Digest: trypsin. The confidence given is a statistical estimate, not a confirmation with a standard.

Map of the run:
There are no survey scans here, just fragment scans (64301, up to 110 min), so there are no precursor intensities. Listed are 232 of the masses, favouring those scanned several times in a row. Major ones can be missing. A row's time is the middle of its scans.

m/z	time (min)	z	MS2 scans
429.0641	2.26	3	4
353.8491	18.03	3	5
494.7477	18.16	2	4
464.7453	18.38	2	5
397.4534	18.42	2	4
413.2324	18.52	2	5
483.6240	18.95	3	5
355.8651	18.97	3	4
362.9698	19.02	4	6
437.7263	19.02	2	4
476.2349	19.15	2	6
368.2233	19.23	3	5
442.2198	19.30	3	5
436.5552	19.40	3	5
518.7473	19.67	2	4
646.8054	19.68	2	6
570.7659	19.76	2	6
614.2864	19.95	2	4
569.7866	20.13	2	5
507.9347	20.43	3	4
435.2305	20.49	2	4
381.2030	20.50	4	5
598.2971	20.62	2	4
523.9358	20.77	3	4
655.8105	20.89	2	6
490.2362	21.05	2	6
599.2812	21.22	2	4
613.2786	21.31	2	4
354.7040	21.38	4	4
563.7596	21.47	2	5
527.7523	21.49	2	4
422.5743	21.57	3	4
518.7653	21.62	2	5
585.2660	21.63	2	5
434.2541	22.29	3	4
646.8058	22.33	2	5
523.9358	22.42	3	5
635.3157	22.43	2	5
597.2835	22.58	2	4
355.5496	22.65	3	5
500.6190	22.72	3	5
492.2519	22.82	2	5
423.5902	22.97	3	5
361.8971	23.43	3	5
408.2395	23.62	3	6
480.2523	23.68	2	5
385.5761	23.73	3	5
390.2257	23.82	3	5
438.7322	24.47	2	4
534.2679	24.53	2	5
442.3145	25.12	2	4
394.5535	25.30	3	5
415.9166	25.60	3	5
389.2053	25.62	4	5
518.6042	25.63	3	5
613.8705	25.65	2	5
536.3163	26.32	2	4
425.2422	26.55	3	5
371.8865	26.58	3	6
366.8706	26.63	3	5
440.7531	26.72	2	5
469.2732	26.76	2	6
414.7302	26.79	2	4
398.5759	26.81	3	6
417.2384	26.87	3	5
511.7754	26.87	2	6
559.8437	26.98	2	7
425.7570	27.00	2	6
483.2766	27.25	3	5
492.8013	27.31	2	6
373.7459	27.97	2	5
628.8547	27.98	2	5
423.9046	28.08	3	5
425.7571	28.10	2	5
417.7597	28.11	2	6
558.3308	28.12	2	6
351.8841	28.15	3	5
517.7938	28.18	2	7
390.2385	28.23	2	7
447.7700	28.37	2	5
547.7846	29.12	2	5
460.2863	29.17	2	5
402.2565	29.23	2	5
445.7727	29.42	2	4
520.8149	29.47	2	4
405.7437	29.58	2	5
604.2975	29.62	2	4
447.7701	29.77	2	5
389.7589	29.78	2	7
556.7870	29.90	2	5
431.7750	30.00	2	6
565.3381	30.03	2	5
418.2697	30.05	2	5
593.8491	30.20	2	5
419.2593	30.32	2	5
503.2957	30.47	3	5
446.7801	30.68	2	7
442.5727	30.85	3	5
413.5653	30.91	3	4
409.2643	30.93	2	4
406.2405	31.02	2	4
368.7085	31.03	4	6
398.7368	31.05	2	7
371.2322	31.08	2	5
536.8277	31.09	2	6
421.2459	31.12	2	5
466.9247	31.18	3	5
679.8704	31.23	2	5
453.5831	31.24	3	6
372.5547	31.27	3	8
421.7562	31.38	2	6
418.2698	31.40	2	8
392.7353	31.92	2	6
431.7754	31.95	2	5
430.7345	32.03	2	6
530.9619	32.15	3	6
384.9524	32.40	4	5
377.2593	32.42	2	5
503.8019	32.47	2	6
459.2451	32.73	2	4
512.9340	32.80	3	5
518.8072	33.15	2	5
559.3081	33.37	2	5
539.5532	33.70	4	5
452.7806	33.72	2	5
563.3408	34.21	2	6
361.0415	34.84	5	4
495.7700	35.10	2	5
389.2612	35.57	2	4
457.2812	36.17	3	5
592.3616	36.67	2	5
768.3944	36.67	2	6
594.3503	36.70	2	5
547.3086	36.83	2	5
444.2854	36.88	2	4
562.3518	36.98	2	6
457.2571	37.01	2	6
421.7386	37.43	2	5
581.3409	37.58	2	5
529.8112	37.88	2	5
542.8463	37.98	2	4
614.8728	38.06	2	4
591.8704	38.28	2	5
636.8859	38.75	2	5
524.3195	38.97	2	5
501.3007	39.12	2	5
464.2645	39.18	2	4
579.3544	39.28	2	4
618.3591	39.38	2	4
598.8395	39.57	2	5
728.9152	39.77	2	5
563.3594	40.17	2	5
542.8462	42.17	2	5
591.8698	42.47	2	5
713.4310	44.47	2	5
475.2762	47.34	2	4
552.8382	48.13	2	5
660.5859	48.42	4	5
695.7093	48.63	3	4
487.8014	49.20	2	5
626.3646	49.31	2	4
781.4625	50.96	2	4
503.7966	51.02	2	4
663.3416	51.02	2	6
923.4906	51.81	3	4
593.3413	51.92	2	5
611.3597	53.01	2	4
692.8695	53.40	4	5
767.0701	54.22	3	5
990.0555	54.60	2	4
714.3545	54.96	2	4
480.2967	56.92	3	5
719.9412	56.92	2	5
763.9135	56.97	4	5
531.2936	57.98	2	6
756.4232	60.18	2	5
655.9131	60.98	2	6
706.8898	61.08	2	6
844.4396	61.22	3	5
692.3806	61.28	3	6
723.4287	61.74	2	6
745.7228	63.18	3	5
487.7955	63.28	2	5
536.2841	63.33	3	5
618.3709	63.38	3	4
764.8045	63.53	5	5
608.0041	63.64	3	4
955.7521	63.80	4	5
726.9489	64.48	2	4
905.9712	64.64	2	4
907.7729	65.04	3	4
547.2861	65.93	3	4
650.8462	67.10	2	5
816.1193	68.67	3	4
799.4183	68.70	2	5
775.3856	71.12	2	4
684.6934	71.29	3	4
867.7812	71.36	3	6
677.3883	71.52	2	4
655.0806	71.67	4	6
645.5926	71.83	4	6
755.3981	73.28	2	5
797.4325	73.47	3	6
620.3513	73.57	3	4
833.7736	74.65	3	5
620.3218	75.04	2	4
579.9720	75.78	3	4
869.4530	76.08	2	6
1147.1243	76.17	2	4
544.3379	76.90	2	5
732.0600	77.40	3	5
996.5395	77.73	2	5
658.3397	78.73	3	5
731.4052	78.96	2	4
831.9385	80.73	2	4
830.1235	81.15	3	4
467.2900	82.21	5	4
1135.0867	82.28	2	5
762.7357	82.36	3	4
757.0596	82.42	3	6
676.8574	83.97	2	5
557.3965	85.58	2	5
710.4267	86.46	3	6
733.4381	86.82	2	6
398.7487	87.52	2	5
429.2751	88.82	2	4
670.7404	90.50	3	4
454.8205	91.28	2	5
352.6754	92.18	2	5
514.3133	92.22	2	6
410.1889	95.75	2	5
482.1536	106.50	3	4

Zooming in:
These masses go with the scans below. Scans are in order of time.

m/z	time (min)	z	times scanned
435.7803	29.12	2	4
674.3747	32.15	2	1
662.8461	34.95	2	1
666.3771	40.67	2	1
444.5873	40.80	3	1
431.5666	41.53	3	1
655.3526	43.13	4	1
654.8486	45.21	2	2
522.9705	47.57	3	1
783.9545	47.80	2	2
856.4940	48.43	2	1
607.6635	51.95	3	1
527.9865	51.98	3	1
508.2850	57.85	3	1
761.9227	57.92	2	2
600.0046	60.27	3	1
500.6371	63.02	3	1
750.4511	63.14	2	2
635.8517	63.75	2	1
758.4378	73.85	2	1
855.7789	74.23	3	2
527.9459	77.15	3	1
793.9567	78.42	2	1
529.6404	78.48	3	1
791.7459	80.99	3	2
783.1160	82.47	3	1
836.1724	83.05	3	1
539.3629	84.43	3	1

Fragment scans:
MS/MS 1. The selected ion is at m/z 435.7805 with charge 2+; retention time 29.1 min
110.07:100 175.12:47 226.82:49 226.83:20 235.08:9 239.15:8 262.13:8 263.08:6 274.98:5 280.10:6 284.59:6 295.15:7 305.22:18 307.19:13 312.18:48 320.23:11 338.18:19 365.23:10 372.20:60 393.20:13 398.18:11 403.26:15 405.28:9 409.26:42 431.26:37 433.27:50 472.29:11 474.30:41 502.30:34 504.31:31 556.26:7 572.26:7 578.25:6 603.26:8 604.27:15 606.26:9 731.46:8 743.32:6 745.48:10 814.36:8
Peak labels: -
Best hit: unknown

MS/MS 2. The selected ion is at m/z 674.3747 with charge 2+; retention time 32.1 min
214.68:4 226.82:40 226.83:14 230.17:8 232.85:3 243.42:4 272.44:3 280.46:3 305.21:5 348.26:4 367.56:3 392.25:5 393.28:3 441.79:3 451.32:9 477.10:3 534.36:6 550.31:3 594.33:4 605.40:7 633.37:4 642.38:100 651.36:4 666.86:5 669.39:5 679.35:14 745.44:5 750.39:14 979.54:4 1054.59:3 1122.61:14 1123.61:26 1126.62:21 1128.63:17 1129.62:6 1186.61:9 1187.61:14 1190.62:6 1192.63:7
Peak labels: 451.32 y(1)+ +K[TMTpro], 669.39 y(3)+ +AM[Oxidation], 392.25 b(1)+ +[TMTpro]-S, 550.31 b(3)+ +SA, 679.35 b(4)+ +E, 750.39 b(5)+ +A, 534.36 y(2)-CH4SO+, 605.40 y(3)-CH4SO+, 651.36 a(4)+, 642.38 parent-CH4SO++, 305.21 intact tag
Best hit: [TMTpro]-SSAEAM[Oxidation]K[TMTpro]
Confidence in the match: 90%
Alternatives: none close

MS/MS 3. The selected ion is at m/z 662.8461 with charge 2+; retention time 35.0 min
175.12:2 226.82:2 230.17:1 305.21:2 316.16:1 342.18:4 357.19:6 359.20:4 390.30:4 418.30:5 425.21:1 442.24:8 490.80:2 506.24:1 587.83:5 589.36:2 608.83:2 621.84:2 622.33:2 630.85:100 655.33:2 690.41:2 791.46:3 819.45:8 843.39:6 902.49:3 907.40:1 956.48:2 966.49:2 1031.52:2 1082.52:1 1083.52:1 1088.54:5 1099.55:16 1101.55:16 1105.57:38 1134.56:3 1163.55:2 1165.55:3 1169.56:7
Peak labels: 175.12 y(1)+ +R, 359.20 y(3)+ +PS, 506.24 y(4)+ +M[Oxidation], 907.40 y(8)+, 418.30 b(1)+ +[TMTpro]-I, 589.36 b(3)+ +GN, 690.41 b(4)+ +T, 819.45 b(5)+ +E, 966.49 b(6)+ +M[Oxidation], 342.18 y(3)-NH3+, 442.24 y(4)-CH4SO+, 843.39 y(8)-CH4SO+, 902.49 b(6)-CH4SO+, 390.30 a(1)+, 791.46 a(5)+, 630.85 parent-CH4SO++, 305.21 intact tag
Best hit: [TMTpro]-IGNTEM[Oxidation]PSR
Confidence in the match: 90%
Alternatives: none close

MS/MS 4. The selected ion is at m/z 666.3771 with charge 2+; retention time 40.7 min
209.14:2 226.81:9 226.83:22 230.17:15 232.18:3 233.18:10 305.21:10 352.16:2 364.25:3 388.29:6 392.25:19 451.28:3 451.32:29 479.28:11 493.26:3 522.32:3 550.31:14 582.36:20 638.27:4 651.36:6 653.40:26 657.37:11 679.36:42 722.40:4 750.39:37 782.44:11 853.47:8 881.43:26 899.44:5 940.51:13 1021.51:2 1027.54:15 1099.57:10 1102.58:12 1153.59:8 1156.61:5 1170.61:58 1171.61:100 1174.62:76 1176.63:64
Relative to scan 2, the neutral mass is about 16.00 Da lighter. Recurring here: that scan's b(1)+, b(3)+, b(4)+, b(5)+ and y(1)+. Shifted by that mass: scan 2's y(3)+ to 653.40.
Peak labels: 451.32 y(1)+ +K[TMTpro], 582.36 y(2)+ +M, 653.40 y(3)+ +A, 782.44 y(4)+ +E, 853.47 y(5)+ +A, 940.51 y(6)+ +S, 392.25 b(1)+ +[TMTpro]-S, 479.28 b(2)+ +S, 550.31 b(3)+ +A, 679.36 b(4)+ +E, 750.39 b(5)+ +A, 881.43 b(6)+ +M, 364.25 a(1)+, 451.28 a(2)+, 522.32 a(3)+, 651.36 a(4)+, 722.40 a(5)+, 657.37 parent-H2O++, 305.21 intact tag
Best hit: [TMTpro]-SSAEAMK[TMTpro]
Confidence in the match: 99%
Alternatives: none close

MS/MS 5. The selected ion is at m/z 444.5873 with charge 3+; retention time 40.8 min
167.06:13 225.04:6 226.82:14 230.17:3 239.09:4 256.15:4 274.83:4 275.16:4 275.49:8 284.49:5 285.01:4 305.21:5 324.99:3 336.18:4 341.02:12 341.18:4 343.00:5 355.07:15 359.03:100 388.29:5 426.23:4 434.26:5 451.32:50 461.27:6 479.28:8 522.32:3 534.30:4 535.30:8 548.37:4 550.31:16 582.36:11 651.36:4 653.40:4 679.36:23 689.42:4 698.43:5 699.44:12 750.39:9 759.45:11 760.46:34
Same neutral mass as scan 4, in a different charge state and at about the same time. The peaks in common include that scan's b(2)+, b(3)+, b(4)+, b(5)+, y(1)+, y(2)+ and y(3)+.
Peak labels: 451.32 y(1)+ +K[TMTpro], 582.36 y(2)+ +M, 653.40 y(3)+ +A, 479.28 b(2)+ +[TMTpro]-SS, 550.31 b(3)+ +A, 679.36 b(4)+ +E, 750.39 b(5)+ +A, 461.27 b(2)-H2O+, 522.32 a(3)+, 651.36 a(4)+, 305.21 intact tag
Best hit: [TMTpro]-SSAEAMK[TMTpro]
Confidence in the match: 99%
Alternatives: none close

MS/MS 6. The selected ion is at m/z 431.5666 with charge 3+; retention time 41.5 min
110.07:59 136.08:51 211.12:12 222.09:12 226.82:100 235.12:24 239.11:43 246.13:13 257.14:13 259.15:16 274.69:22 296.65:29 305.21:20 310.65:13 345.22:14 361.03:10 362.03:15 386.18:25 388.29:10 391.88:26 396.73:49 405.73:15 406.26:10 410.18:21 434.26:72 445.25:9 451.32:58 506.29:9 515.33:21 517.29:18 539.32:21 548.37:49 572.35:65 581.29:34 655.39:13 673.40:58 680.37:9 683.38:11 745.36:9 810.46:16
Peak labels: 345.22 y(3)+ +LGR, 515.33 y(5)+ +GL, 572.35 y(6)+ +G, 673.40 y(7)+ +T, 810.46 y(8)+ +H, 405.73 y(8)++, 239.11 b(2)+ +TH, 386.18 b(3)+ +F, 310.65 b(5)++ +PH, 655.39 y(7)-H2O+, 396.73 y(8)-H2O++, 445.25 y(9)-H2O++, 211.12 a(2)+, 110.07 H immonium
Best hit: THFPHTGGLLGR
Confidence in the match: 99%
Alternatives: none close

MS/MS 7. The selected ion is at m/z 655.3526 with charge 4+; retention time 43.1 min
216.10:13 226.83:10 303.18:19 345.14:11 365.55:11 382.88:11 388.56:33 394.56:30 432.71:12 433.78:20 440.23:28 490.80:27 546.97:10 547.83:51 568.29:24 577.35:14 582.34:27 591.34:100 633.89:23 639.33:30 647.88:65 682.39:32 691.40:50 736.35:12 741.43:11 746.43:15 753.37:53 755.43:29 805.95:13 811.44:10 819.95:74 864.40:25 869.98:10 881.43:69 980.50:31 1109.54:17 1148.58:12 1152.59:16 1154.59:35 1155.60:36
Peak labels: 303.18 y(2)+ +QR, 440.23 y(3)+ +H, 568.29 y(4)+ +Q, 639.33 y(5)+ +A, 753.37 y(6)+ +N, 881.43 y(7)+ +Q, 980.50 y(8)+ +V, 1109.54 y(9)+ +E, 433.78 b(2)++ +[TMTpro]-EK[TMTpro], 490.80 b(3)++ +N, 547.83 b(4)++ +N, 591.34 b(5)++ +S, 647.88 b(6)++ +L, 691.40 b(7)++ +S, 755.43 b(8)++ +Q, 819.95 b(9)++ +E, 736.35 y(6)-NH3+, 864.40 y(7)-NH3+, 432.71 y(7)-NH3++, 582.34 b(5)-H2O++, 682.39 b(7)-H2O++, 746.43 b(8)-H2O++, 811.44 b(9)-NH3++, 216.10 internal-SQ, 345.14 internal-SQE
Best hit: [TMTpro]-EK[TMTpro]NNSLSQEVQNAQHQR
Confidence in the match: 99%
Alternatives: none close

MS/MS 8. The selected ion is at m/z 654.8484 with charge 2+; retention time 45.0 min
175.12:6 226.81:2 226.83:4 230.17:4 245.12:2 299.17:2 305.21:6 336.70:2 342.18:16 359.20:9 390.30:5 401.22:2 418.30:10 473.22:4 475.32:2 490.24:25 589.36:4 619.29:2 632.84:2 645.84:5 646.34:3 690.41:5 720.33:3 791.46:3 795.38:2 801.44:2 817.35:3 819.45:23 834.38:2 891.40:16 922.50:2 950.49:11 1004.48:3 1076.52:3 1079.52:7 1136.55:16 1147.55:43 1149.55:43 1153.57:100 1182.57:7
Relative to scan 3, the neutral mass is about 16.00 Da lighter. Recurring here: scan 3's b(1)+, b(3)+, b(4)+, b(5)+, y(1)+ and y(3)+. Shifted by that mass: scan 3's b(6)+ to 950.49, y(4)+ to 490.24, y(8)+ to 891.40.
Peak labels: 175.12 y(1)+ +R, 359.20 y(3)+ +PS, 490.24 y(4)+ +M, 619.29 y(5)+ +E, 720.33 y(6)+ +T, 834.38 y(7)+ +N, 891.40 y(8)+ +G, 418.30 b(1)+ +[TMTpro]-I, 475.32 b(2)+ +G, 589.36 b(3)+ +N, 690.41 b(4)+ +T, 819.45 b(5)+ +E, 950.49 b(6)+ +M, 245.12 y(2)-NH3+, 342.18 y(3)-NH3+, 473.22 y(4)-NH3+, 817.35 y(7)-NH3+, 801.44 b(5)-H2O+, 390.30 a(1)+, 791.46 a(5)+, 922.50 a(6)+, 645.84 parent-H2O++, 646.34 parent-NH3++, 305.21 intact tag
Best hit: [TMTpro]-IGNTEMPSR
Confidence in the match: 99%
Alternatives: none close

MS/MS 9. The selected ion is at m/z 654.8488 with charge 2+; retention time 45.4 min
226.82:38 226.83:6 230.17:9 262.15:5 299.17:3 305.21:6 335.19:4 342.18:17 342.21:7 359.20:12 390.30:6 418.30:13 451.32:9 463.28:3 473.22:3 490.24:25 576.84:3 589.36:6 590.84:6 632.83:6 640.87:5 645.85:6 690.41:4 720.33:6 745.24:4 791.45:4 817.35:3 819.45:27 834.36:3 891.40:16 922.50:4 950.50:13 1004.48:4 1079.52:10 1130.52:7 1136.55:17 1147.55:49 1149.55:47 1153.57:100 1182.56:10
Same precursor as scan 8 and at about the same time. The peaks in common include scan 8's b(3)+, b(4)+, b(5)+, b(6)+, y(3)+, y(4)+, y(6)+ and y(8)+.
Peak labels: 262.15 y(2)+ +SR, 359.20 y(3)+ +P, 490.24 y(4)+ +M, 720.33 y(6)+ +TE, 891.40 y(8)+ +GN, 418.30 b(1)+ +[TMTpro]-I, 589.36 b(3)+ +GN, 690.41 b(4)+ +T, 819.45 b(5)+ +E, 950.50 b(6)+ +M, 342.18 y(3)-NH3+, 473.22 y(4)-NH3+, 817.35 y(7)-NH3+, 390.30 a(1)+, 791.45 a(5)+, 922.50 a(6)+, 645.85 parent-H2O++, 305.21 intact tag
Best hit: [TMTpro]-IGNTEMPSR
Confidence in the match: 99%
Alternatives: none close

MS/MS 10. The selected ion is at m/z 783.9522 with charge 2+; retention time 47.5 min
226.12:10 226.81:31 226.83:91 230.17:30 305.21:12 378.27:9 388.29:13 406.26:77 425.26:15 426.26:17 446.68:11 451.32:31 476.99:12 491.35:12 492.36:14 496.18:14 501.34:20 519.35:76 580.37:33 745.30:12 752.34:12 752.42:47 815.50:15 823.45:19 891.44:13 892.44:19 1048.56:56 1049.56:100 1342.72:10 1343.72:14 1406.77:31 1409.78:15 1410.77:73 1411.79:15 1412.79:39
Peak labels: 451.32 y(1)+ +K[TMTpro], 580.37 y(2)+ +E, 752.42 y(4)+ +GD, 823.45 y(5)+ +A, 1048.56 y(7)+ +PQ, 406.26 b(1)+ +[TMTpro]-T, 519.35 b(2)+ +I, 815.50 b(5)+ +PQA, 501.34 b(2)-H2O+, 378.27 a(1)+, 491.35 a(2)+, 305.21 intact tag
Best hit: [TMTpro]-TIPQAGDEK[TMTpro]
Confidence in the match: 99%
Alternatives: none close

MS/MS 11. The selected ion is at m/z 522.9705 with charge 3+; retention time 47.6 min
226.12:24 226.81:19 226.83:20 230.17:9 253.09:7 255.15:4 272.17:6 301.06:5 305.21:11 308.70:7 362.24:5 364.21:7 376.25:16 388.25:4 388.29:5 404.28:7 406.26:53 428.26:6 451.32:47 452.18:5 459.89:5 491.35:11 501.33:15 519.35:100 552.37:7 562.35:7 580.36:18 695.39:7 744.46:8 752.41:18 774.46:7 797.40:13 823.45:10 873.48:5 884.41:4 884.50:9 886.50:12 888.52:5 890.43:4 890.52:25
The same neutral mass as scan 10, in a different charge state and at about the same time. Recurring here: that scan's b(1)+, b(2)+, y(1)+, y(2)+, y(4)+ and y(5)+.
Peak labels: 451.32 y(1)+ +K[TMTpro], 580.36 y(2)+ +E, 695.39 y(3)+ +D, 752.41 y(4)+ +G, 823.45 y(5)+ +A, 406.26 b(1)+ +[TMTpro]-T, 519.35 b(2)+ +I, 744.46 b(4)+ +PQ, 562.35 y(2)-H2O+, 501.33 b(2)-H2O+, 491.35 a(2)+, 226.12 internal-PQ, 305.21 intact tag
Best hit: [TMTpro]-TIPQAGDEK[TMTpro]
Confidence in the match: 99%
Alternatives: none close

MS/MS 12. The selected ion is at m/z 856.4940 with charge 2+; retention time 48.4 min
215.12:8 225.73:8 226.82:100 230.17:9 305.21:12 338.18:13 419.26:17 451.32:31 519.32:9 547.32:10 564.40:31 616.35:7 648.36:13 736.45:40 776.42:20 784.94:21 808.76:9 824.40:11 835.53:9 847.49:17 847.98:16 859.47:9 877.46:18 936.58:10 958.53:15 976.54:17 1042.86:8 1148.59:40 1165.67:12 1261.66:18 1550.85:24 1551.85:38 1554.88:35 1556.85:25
Peak labels: 451.32 y(1)+ +K[TMTpro], 564.40 y(2)+ +I, 736.45 y(4)+ +GD, 835.53 y(5)+ +V, 936.58 y(6)+ +T, 1165.67 y(8)+ +TQ, 419.26 b(1)+ +[TMTpro]-N, 547.32 b(2)+ +Q, 648.36 b(3)+ +T, 776.42 b(4)+ +Q, 877.46 b(5)+ +T, 976.54 b(6)+ +V, 1148.59 b(8)+ +GD, 1261.66 b(9)+ +I, 859.47 b(5)-H2O+, 958.53 b(6)-H2O+, 519.32 a(2)+, 847.49 parent-H2O++, 847.98 parent-NH3++, 305.21 intact tag
Best hit: [TMTpro]-NQTQTVGDIK[TMTpro]
Confidence in the match: 99%
Alternatives: none close

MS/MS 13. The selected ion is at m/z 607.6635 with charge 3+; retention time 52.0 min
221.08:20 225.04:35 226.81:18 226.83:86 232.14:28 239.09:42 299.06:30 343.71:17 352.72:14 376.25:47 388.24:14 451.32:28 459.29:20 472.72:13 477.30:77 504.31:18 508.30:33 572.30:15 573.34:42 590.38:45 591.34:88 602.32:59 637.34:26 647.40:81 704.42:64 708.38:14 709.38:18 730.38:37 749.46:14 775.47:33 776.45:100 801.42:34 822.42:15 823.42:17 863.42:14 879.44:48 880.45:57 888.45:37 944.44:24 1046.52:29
Peak labels: 232.14 y(2)+ +GR, 602.32 y(6)+, 730.38 y(7)+ +Q, 801.42 y(8)+ +A, 888.45 y(9)+ +S, 1046.52 y(11)+ +GT, 376.25 b(1)+ +[TMTpro]-A, 504.31 b(3)+ +AG, 591.34 b(4)+ +S, 704.42 b(5)+ +L, 775.47 b(6)+ +A
Best hit: [TMTpro]-AAGSLAGTSAQGALEGR
Confidence in the match: 99%
Alternatives: none close
Apparently also in the isolation window: [TMTpro]-ATLGEVGNAEHM[Oxidation]LR, 3+, precursor 606.66. Ions: 477.30 b(2)+, 572.30 y(4)+, 590.38 b(3)+, 647.40 b(4)+, 776.45 b(5)+

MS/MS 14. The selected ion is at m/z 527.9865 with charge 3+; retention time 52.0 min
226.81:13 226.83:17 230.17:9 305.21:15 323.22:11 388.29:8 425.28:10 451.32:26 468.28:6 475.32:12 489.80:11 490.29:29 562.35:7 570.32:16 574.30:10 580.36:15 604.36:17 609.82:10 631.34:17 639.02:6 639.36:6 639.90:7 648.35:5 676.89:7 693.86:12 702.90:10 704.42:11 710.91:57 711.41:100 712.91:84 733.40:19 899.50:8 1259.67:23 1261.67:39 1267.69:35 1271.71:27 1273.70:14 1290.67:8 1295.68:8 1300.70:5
Peak labels: 425.28 y(4)++, 489.80 y(5)++ +E, 475.32 b(2)+ +[TMTpro]-GL, 604.36 b(3)+ +E, 733.40 b(4)+ +E, 639.90 b(6)++ +IK[TMTpro], 704.42 b(7)++ +E, 305.21 intact tag
Best hit: [TMTpro]-GLEEIK[TMTpro]ER
Confidence in the match: 90%
Alternatives: none close

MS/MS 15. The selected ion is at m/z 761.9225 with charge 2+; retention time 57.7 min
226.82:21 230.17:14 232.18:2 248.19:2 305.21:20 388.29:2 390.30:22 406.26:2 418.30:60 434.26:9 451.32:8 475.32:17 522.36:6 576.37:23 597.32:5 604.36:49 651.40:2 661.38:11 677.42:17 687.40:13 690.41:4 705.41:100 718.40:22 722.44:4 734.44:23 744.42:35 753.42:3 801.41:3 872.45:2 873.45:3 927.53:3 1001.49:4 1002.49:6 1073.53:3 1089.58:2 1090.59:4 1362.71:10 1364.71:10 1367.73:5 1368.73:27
Peak labels: 451.32 y(1)+ +K[TMTpro], 522.36 y(2)+ +A, 651.40 y(3)+ +E, 722.44 y(4)+ +A, 1089.58 y(7)+ +YGF, 434.26 b(1)+ +[TMTpro]-E, 597.32 b(2)+ +Y, 801.41 b(4)+ +GF, 872.45 b(5)+ +A, 1001.49 b(6)+ +E, 705.41 y(4)-NH3+, 406.26 a(1)+, 753.42 parent-NH3++, 305.21 intact tag
Best hit: [TMTpro]-EYGFAEAK[TMTpro]
Confidence in the match: 99%
Alternatives: none close

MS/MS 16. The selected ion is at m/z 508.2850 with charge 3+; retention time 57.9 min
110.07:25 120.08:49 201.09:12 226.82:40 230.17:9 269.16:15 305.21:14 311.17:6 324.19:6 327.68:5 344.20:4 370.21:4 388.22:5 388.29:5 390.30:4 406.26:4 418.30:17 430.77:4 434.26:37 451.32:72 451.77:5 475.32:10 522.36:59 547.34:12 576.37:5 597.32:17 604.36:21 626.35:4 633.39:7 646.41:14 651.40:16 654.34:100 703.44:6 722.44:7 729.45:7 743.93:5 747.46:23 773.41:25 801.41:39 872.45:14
The same neutral mass as scan 15, in a different charge state and at about the same time. Shared peaks include that scan's b(1)+, b(2)+, b(4)+, b(5)+, y(1)+, y(2)+, y(3)+ and y(4)+.
Peak labels: 451.32 y(1)+ +K[TMTpro], 522.36 y(2)+ +A, 651.40 y(3)+ +E, 722.44 y(4)+ +A, 434.26 b(1)+ +[TMTpro]-E, 597.32 b(2)+ +Y, 654.34 b(3)+ +G, 801.41 b(4)+ +F, 872.45 b(5)+ +A, 633.39 y(3)-H2O+, 406.26 a(1)+, 626.35 a(3)+, 773.41 a(4)+, 201.09 internal-AE, 120.08 F immonium, 305.21 intact tag
Best hit: [TMTpro]-EYGFAEAK[TMTpro]
Confidence in the match: 99%
Alternatives: none close

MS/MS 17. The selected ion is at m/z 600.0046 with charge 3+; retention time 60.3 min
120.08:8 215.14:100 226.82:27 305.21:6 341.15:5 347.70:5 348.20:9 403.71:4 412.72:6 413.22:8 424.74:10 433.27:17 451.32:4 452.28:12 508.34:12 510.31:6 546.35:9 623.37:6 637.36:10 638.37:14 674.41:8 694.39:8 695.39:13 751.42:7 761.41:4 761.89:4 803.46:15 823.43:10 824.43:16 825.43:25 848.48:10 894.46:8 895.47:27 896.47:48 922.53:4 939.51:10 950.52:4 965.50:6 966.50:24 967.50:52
Peak labels: 451.32 y(1)+ +K[TMTpro], 508.34 y(2)+ +G, 623.37 y(3)+ +D, 751.42 y(5)+ +GA, 848.48 y(6)+ +P, 424.74 y(6)++, 433.27 b(1)+ +[TMTpro]-Q, 546.35 b(2)+ +L, 674.41 b(3)+ +Q, 803.46 b(4)+ +E, 950.52 b(5)+ +F, 922.53 a(5)+, 120.08 F immonium, 305.21 intact tag
Best hit: [TMTpro]-QLQEFPGADGK[TMTpro]
Confidence in the match: 99%
Alternatives: none close

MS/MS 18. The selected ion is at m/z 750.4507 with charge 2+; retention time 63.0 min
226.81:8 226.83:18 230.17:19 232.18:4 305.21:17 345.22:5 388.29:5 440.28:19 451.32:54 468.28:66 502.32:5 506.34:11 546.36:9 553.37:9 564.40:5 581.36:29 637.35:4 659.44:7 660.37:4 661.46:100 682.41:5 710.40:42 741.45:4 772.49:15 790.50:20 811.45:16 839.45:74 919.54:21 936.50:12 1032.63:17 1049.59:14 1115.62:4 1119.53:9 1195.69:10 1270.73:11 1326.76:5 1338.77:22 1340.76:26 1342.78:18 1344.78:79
Peak labels: 451.32 y(1)+ +K[TMTpro], 564.40 y(2)+ +I, 661.46 y(3)+ +P, 790.50 y(4)+ +E, 919.54 y(5)+ +E, 1032.63 y(6)+ +I, 468.28 b(1)+ +[TMTpro]-Y, 581.36 b(2)+ +I, 710.40 b(3)+ +E, 839.45 b(4)+ +E, 936.50 b(5)+ +P, 1049.59 b(6)+ +I, 772.49 y(4)-H2O+, 440.28 a(1)+, 553.37 a(2)+, 682.41 a(3)+, 811.45 a(4)+, 741.45 parent-H2O++, 305.21 intact tag
Best hit: [TMTpro]-YIEEPIK[TMTpro]
Confidence in the match: 99%
Alternatives: none close

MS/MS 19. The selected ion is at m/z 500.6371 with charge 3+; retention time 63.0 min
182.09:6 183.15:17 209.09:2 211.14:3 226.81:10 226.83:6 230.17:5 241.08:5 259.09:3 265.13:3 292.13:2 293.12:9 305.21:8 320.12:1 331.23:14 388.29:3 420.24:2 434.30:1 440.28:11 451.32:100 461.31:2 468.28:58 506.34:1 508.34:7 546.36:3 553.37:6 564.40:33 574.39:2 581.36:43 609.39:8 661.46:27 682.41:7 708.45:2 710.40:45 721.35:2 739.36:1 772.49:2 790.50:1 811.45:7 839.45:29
Same neutral mass as scan 18, in a different charge state and at about the same time. The peaks in common include that scan's b(1)+, b(2)+, b(3)+, b(4)+, y(1)+, y(2)+, y(3)+ and y(4)+.
Peak labels: 451.32 y(1)+ +K[TMTpro], 564.40 y(2)+ +I, 661.46 y(3)+ +P, 331.23 y(3)++, 790.50 y(4)+ +E, 468.28 b(1)+ +[TMTpro]-Y, 581.36 b(2)+ +I, 710.40 b(3)+ +E, 839.45 b(4)+ +E, 434.30 y(1)-NH3+, 772.49 y(4)-H2O+, 440.28 a(1)+, 553.37 a(2)+, 682.41 a(3)+, 811.45 a(4)+, 183.15 internal-PI-CO, 211.14 internal-PI, 241.08 internal-EE-H2O, 259.09 internal-EE, 305.21 intact tag
Best hit: [TMTpro]-YIEEPIK[TMTpro]
Confidence in the match: 99%
Alternatives: none close

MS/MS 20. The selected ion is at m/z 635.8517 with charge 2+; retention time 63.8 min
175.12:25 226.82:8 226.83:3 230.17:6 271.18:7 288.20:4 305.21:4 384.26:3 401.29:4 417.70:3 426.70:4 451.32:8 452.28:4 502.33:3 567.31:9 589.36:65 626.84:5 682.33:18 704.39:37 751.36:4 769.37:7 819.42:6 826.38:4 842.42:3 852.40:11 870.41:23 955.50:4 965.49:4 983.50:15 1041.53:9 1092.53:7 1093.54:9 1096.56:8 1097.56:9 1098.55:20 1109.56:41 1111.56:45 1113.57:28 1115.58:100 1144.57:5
Peak labels: 175.12 y(1)+ +R, 288.20 y(2)+ +I, 401.29 y(3)+ +L, 502.33 y(4)+ +T, 589.36 y(5)+ +S, 704.39 y(6)+ +D, 819.42 y(7)+ +D, 452.28 b(1)+ +[TMTpro]-F, 567.31 b(2)+ +D, 682.33 b(3)+ +D, 769.37 b(4)+ +S, 870.41 b(5)+ +T, 983.50 b(6)+ +L, 271.18 y(2)-NH3+, 384.26 y(3)-NH3+, 751.36 b(4)-H2O+, 852.40 b(5)-H2O+, 965.49 b(6)-H2O+, 842.42 a(5)+, 955.50 a(6)+, 626.84 parent-H2O++, 305.21 intact tag
Best hit: [TMTpro]-FDDSTLIR
Confidence in the match: 99%
Alternatives: none close

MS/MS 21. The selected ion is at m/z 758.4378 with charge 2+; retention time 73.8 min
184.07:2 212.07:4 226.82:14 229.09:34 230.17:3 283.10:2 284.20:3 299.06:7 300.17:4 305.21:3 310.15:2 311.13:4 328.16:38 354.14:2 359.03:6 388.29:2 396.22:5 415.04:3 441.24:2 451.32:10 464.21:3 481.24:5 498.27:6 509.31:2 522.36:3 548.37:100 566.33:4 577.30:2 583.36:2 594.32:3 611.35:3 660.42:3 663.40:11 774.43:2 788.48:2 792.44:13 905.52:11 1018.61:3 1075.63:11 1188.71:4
Peak labels: 451.32 y(1)+ +K[TMTpro], 548.37 y(2)+ +P, 663.40 y(3)+ +D, 792.44 y(4)+ +E, 905.52 y(5)+ +L, 1018.61 y(6)+ +L, 1075.63 y(7)+ +G, 1188.71 y(8)+ +I, 229.09 b(2)+ +NN, 328.16 b(3)+ +V, 441.24 b(4)+ +I, 498.27 b(5)+ +G, 611.35 b(6)+ +L, 774.43 y(4)-H2O+, 212.07 b(2)-NH3+, 310.15 b(3)-H2O+, 311.13 b(3)-NH3+, 481.24 b(5)-NH3+, 594.32 b(6)-NH3+, 300.17 a(3)+, 583.36 a(6)+, 284.20 internal-IGL, 305.21 intact tag
Best hit: NNVIGLLEDPK[TMTpro]
Confidence in the match: 99%
Alternatives: none close

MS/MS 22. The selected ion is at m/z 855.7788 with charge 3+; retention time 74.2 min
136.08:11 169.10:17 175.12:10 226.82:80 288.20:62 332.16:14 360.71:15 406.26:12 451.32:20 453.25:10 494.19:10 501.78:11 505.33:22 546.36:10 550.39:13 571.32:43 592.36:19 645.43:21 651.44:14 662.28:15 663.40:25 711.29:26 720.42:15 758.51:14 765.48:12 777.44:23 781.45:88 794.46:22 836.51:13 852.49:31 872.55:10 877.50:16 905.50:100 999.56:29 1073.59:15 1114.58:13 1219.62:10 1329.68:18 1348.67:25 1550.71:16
Peak labels: 175.12 y(1)+ +R, 288.20 y(2)+ +I, 571.32 y(5)+ +PAD, 781.45 y(7)+ +PL, 852.49 y(8)+ +A, 999.56 y(9)+ +F, 1114.58 y(10)+ +D, 1329.68 y(12)+ +SQ, 406.26 b(1)+ +[TMTpro]-T, 505.33 b(2)+ +V, 592.36 b(3)+ +S, 663.40 b(4)+ +A, 720.42 b(5)+ +G, 777.44 b(6)+ +G, 905.50 b(7)+ +Q, 1073.59 b(9)+ +PA, 1219.62 b(10)-NH3+, 877.50 a(7)+, 169.10 internal-PA, 332.16 internal-PAY, 494.19 internal-YSQD, 662.28 internal-PAYSQD, 136.08 Y immonium
Best hit: [TMTpro]-TVSAGGQPAYSQDFAPLPADIR
Confidence in the match: 99%
Alternatives: none close

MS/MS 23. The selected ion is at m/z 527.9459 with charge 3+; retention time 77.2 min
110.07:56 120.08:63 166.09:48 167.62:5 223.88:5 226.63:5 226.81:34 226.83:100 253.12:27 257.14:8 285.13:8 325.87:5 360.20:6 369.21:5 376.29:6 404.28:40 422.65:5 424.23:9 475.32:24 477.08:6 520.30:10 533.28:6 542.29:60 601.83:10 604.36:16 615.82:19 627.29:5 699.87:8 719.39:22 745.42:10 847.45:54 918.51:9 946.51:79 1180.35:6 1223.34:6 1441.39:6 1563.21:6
Peak labels: 166.09 y(1)+ +F, 253.12 y(2)+ +S, 404.28 b(1)+ +[TMTpro]-V, 475.32 b(2)+ +A, 604.36 b(3)+ +E, 719.39 b(4)+ +D, 847.45 b(5)+ +Q, 946.51 b(6)+ +V, 542.29 b(7)++ +H, 615.82 b(8)++ +F, 533.28 b(7)-H2O++, 699.87 b(10)-H2O++, 376.29 a(1)+, 918.51 a(6)+, 257.14 internal-HF-CO, 285.13 internal-HF, 110.07 H immonium, 120.08 F immonium
Best hit: [TMTpro]-VAEDQVHFVSF
Confidence in the match: 99%
Alternatives: none close

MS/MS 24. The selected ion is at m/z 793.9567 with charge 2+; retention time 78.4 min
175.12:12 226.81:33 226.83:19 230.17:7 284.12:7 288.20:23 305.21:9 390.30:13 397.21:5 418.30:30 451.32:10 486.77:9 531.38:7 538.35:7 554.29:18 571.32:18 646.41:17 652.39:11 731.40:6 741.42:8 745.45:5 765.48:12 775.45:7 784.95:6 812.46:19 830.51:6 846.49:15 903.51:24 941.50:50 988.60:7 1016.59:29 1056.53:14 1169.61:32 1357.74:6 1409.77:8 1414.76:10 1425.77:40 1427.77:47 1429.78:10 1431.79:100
Peak labels: 175.12 y(1)+ +R, 288.20 y(2)+ +L, 571.32 y(5)+ +PGE, 741.42 y(7)+ +GL, 812.46 y(8)+ +A, 941.50 y(9)+ +E, 1056.53 y(10)+ +D, 1169.61 y(11)+ +L, 418.30 b(1)+ +[TMTpro]-I, 531.38 b(2)+ +L, 646.41 b(3)+ +D, 775.45 b(4)+ +E, 846.49 b(5)+ +A, 903.51 b(6)+ +G, 1016.59 b(7)+ +L, 554.29 y(5)-NH3+, 390.30 a(1)+, 988.60 a(7)+, 784.95 parent-H2O++, 284.12 internal-PGE, 397.21 internal-LPGE, 305.21 intact tag
Best hit: [TMTpro]-ILDEAGLPGELR
Confidence in the match: 99%
Alternatives: none close

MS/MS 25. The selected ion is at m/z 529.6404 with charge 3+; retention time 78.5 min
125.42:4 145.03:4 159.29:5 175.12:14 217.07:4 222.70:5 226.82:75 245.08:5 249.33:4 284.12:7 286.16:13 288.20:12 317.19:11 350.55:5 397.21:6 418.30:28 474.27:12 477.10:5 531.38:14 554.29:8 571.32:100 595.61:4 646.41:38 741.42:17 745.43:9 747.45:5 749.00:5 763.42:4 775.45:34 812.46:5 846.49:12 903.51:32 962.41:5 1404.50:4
The same neutral mass as scan 24, at another charge and at about the same time. The peaks in common include scan 24's b(4)+, b(5)+, b(6)+, y(1)+, y(2)+, y(5)+, y(7)+ and y(8)+.
Peak labels: 175.12 y(1)+ +R, 288.20 y(2)+ +L, 474.27 y(4)+ +GE, 571.32 y(5)+ +P, 286.16 y(5)++, 741.42 y(7)+ +GL, 812.46 y(8)+ +A, 418.30 b(1)+ +[TMTpro]-I, 531.38 b(2)+ +L, 646.41 b(3)+ +D, 775.45 b(4)+ +E, 846.49 b(5)+ +A, 903.51 b(6)+ +G, 554.29 y(5)-NH3+, 747.45 a(4)+, 245.08 internal-DE, 284.12 internal-PGE, 397.21 internal-LPGE
Best hit: [TMTpro]-ILDEAGLPGELR
Confidence in the match: 99%
Alternatives: none close

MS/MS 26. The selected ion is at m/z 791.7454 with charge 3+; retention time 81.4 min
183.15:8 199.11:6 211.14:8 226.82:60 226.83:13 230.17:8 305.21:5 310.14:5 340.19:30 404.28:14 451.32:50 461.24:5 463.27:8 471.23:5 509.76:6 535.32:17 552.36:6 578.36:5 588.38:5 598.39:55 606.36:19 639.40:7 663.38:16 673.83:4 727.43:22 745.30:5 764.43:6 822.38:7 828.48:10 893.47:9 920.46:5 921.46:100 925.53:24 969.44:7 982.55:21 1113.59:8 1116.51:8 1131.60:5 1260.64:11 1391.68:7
Peak labels: 451.32 y(1)+ +K[TMTpro], 598.39 y(2)+ +F, 727.43 y(3)+ +E, 828.48 y(4)+ +T, 925.53 y(5)+ +P, 463.27 y(5)++, 982.55 y(6)+ +G, 1113.59 y(7)+ +M, 404.28 b(1)+ +[TMTpro]-V, 535.32 b(2)+ +M, 606.36 b(3)+ +A, 663.38 b(4)+ +G, 921.46 b(6)+ +EE, 1131.60 b(8)+ +PL, 1260.64 b(9)+ +E, 1391.68 b(10)+ +M, 578.36 a(3)+, 893.47 a(6)+, 183.15 internal-PL-CO, 199.11 internal-PT, 211.14 internal-PL, 340.19 internal-EPL, 471.23 internal-PLEM, 305.21 intact tag
Best hit: [TMTpro]-VMAGEEPLEMGPTEFK[TMTpro]
Confidence in the match: 99%
Alternatives: none close

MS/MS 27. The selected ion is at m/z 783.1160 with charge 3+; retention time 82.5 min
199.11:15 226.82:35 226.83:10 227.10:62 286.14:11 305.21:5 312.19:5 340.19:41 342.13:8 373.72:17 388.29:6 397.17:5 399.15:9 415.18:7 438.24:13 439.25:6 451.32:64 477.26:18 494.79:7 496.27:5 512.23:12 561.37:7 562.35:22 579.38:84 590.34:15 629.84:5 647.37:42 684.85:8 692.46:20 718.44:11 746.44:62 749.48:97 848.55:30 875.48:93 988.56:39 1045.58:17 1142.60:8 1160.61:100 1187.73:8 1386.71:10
Peak labels: 451.32 y(1)+ +K[TMTpro], 579.38 y(2)+ +Q, 692.46 y(3)+ +I, 749.48 y(4)+ +G, 848.55 y(5)+ +V, 1187.73 y(8)+ +PEL, 477.26 b(2)+ +[TMTpro]-GD, 590.34 b(3)+ +L, 647.37 b(4)+ +G, 746.44 b(5)+ +V, 875.48 b(6)+ +E, 988.56 b(7)+ +I, 1045.58 b(8)+ +G, 1160.61 b(9)+ +D, 1386.71 b(11)+ +PE, 561.37 y(2)-H2O+, 1142.60 b(9)-H2O+, 562.35 a(3)+, 718.44 a(5)+, 199.11 internal-PE-CO, 227.10 internal-PE, 286.14 internal-DLG, 340.19 internal-PEL, 342.13 internal-DPE, 399.15 internal-GDPE, 415.18 internal-EIGD, 439.25 internal-PELV, 496.27 internal-PELVG, 305.21 intact tag
Best hit: [TMTpro]-GDLGVEIGDPELVGIQK[TMTpro]
Confidence in the match: 99%
Alternatives: none close

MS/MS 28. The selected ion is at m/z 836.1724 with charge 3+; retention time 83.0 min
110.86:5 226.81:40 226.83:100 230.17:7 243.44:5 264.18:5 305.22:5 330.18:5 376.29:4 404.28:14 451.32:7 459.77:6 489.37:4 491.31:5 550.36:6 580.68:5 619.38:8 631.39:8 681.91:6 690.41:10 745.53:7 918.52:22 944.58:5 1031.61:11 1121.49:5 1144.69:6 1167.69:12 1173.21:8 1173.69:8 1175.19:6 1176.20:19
Peak labels: 451.32 y(1)+ +K[TMTpro], 631.39 y(5)++, 681.91 y(6)++ +T, 944.58 y(11)++, 404.28 b(1)+ +[TMTpro]-V, 491.31 b(2)+ +S, 619.38 b(3)+ +Q, 690.41 b(4)+ +A, 918.52 b(6)+ +LD, 1031.61 b(7)+ +I, 1144.69 b(8)+ +L, 376.29 a(1)+, 305.22 intact tag
Best hit: [TMTpro]-VSQALDILTYTNK[TMTpro]K[TMTpro]
Confidence in the match: 99%
Alternatives: none close

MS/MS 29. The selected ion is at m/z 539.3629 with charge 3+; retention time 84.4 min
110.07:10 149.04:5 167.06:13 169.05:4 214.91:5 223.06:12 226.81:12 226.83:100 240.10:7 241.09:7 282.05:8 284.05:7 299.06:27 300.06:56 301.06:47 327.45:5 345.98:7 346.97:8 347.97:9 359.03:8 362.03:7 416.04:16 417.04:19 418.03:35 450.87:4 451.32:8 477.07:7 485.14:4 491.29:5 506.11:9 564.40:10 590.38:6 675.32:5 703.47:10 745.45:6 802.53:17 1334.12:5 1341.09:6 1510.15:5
Peak labels: 451.32 y(1)+ +K[TMTpro], 564.40 y(2)+ +L, 590.38 b(3)+ +[TMTpro]-TAL, 703.47 b(4)+ +L, 802.53 b(5)+ +V, 110.07 H immonium
Best hit: [TMTpro]-TALLVHLLK[TMTpro]
Confidence in the match: 90%
Alternatives: none close

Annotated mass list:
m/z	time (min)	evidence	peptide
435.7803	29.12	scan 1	no label
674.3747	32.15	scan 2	[TMTpro]-SSAEAM[Oxidation]K[TMTpro]
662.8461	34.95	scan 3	[TMTpro]-IGNTEM[Oxidation]PSR
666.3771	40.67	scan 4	[TMTpro]-SSAEAMK[TMTpro]
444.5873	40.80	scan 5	[TMTpro]-SSAEAMK[TMTpro]
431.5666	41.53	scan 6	THFPHTGGLLGR
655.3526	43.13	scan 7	[TMTpro]-EK[TMTpro]NNSLSQEVQNAQHQR
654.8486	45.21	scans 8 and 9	[TMTpro]-IGNTEMPSR
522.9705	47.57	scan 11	[TMTpro]-TIPQAGDEK[TMTpro]
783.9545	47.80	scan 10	[TMTpro]-TIPQAGDEK[TMTpro]
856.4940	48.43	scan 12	[TMTpro]-NQTQTVGDIK[TMTpro]
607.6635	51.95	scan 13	[TMTpro]-AAGSLAGTSAQGALEGR
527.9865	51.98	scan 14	[TMTpro]-GLEEIK[TMTpro]ER
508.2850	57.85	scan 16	[TMTpro]-EYGFAEAK[TMTpro]
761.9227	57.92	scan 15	[TMTpro]-EYGFAEAK[TMTpro]
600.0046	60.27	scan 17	[TMTpro]-QLQEFPGADGK[TMTpro]
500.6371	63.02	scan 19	[TMTpro]-YIEEPIK[TMTpro]
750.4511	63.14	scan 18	[TMTpro]-YIEEPIK[TMTpro]
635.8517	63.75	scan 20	[TMTpro]-FDDSTLIR
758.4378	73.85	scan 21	NNVIGLLEDPK[TMTpro]
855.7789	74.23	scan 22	[TMTpro]-TVSAGGQPAYSQDFAPLPADIR
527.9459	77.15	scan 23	[TMTpro]-VAEDQVHFVSF
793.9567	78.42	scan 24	[TMTpro]-ILDEAGLPGELR
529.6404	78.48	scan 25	[TMTpro]-ILDEAGLPGELR
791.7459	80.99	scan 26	[TMTpro]-VMAGEEPLEMGPTEFK[TMTpro]
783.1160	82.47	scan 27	[TMTpro]-GDLGVEIGDPELVGIQK[TMTpro]
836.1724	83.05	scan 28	[TMTpro]-VSQALDILTYTNK[TMTpro]K[TMTpro]
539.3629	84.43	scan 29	[TMTpro]-TALLVHLLK[TMTpro]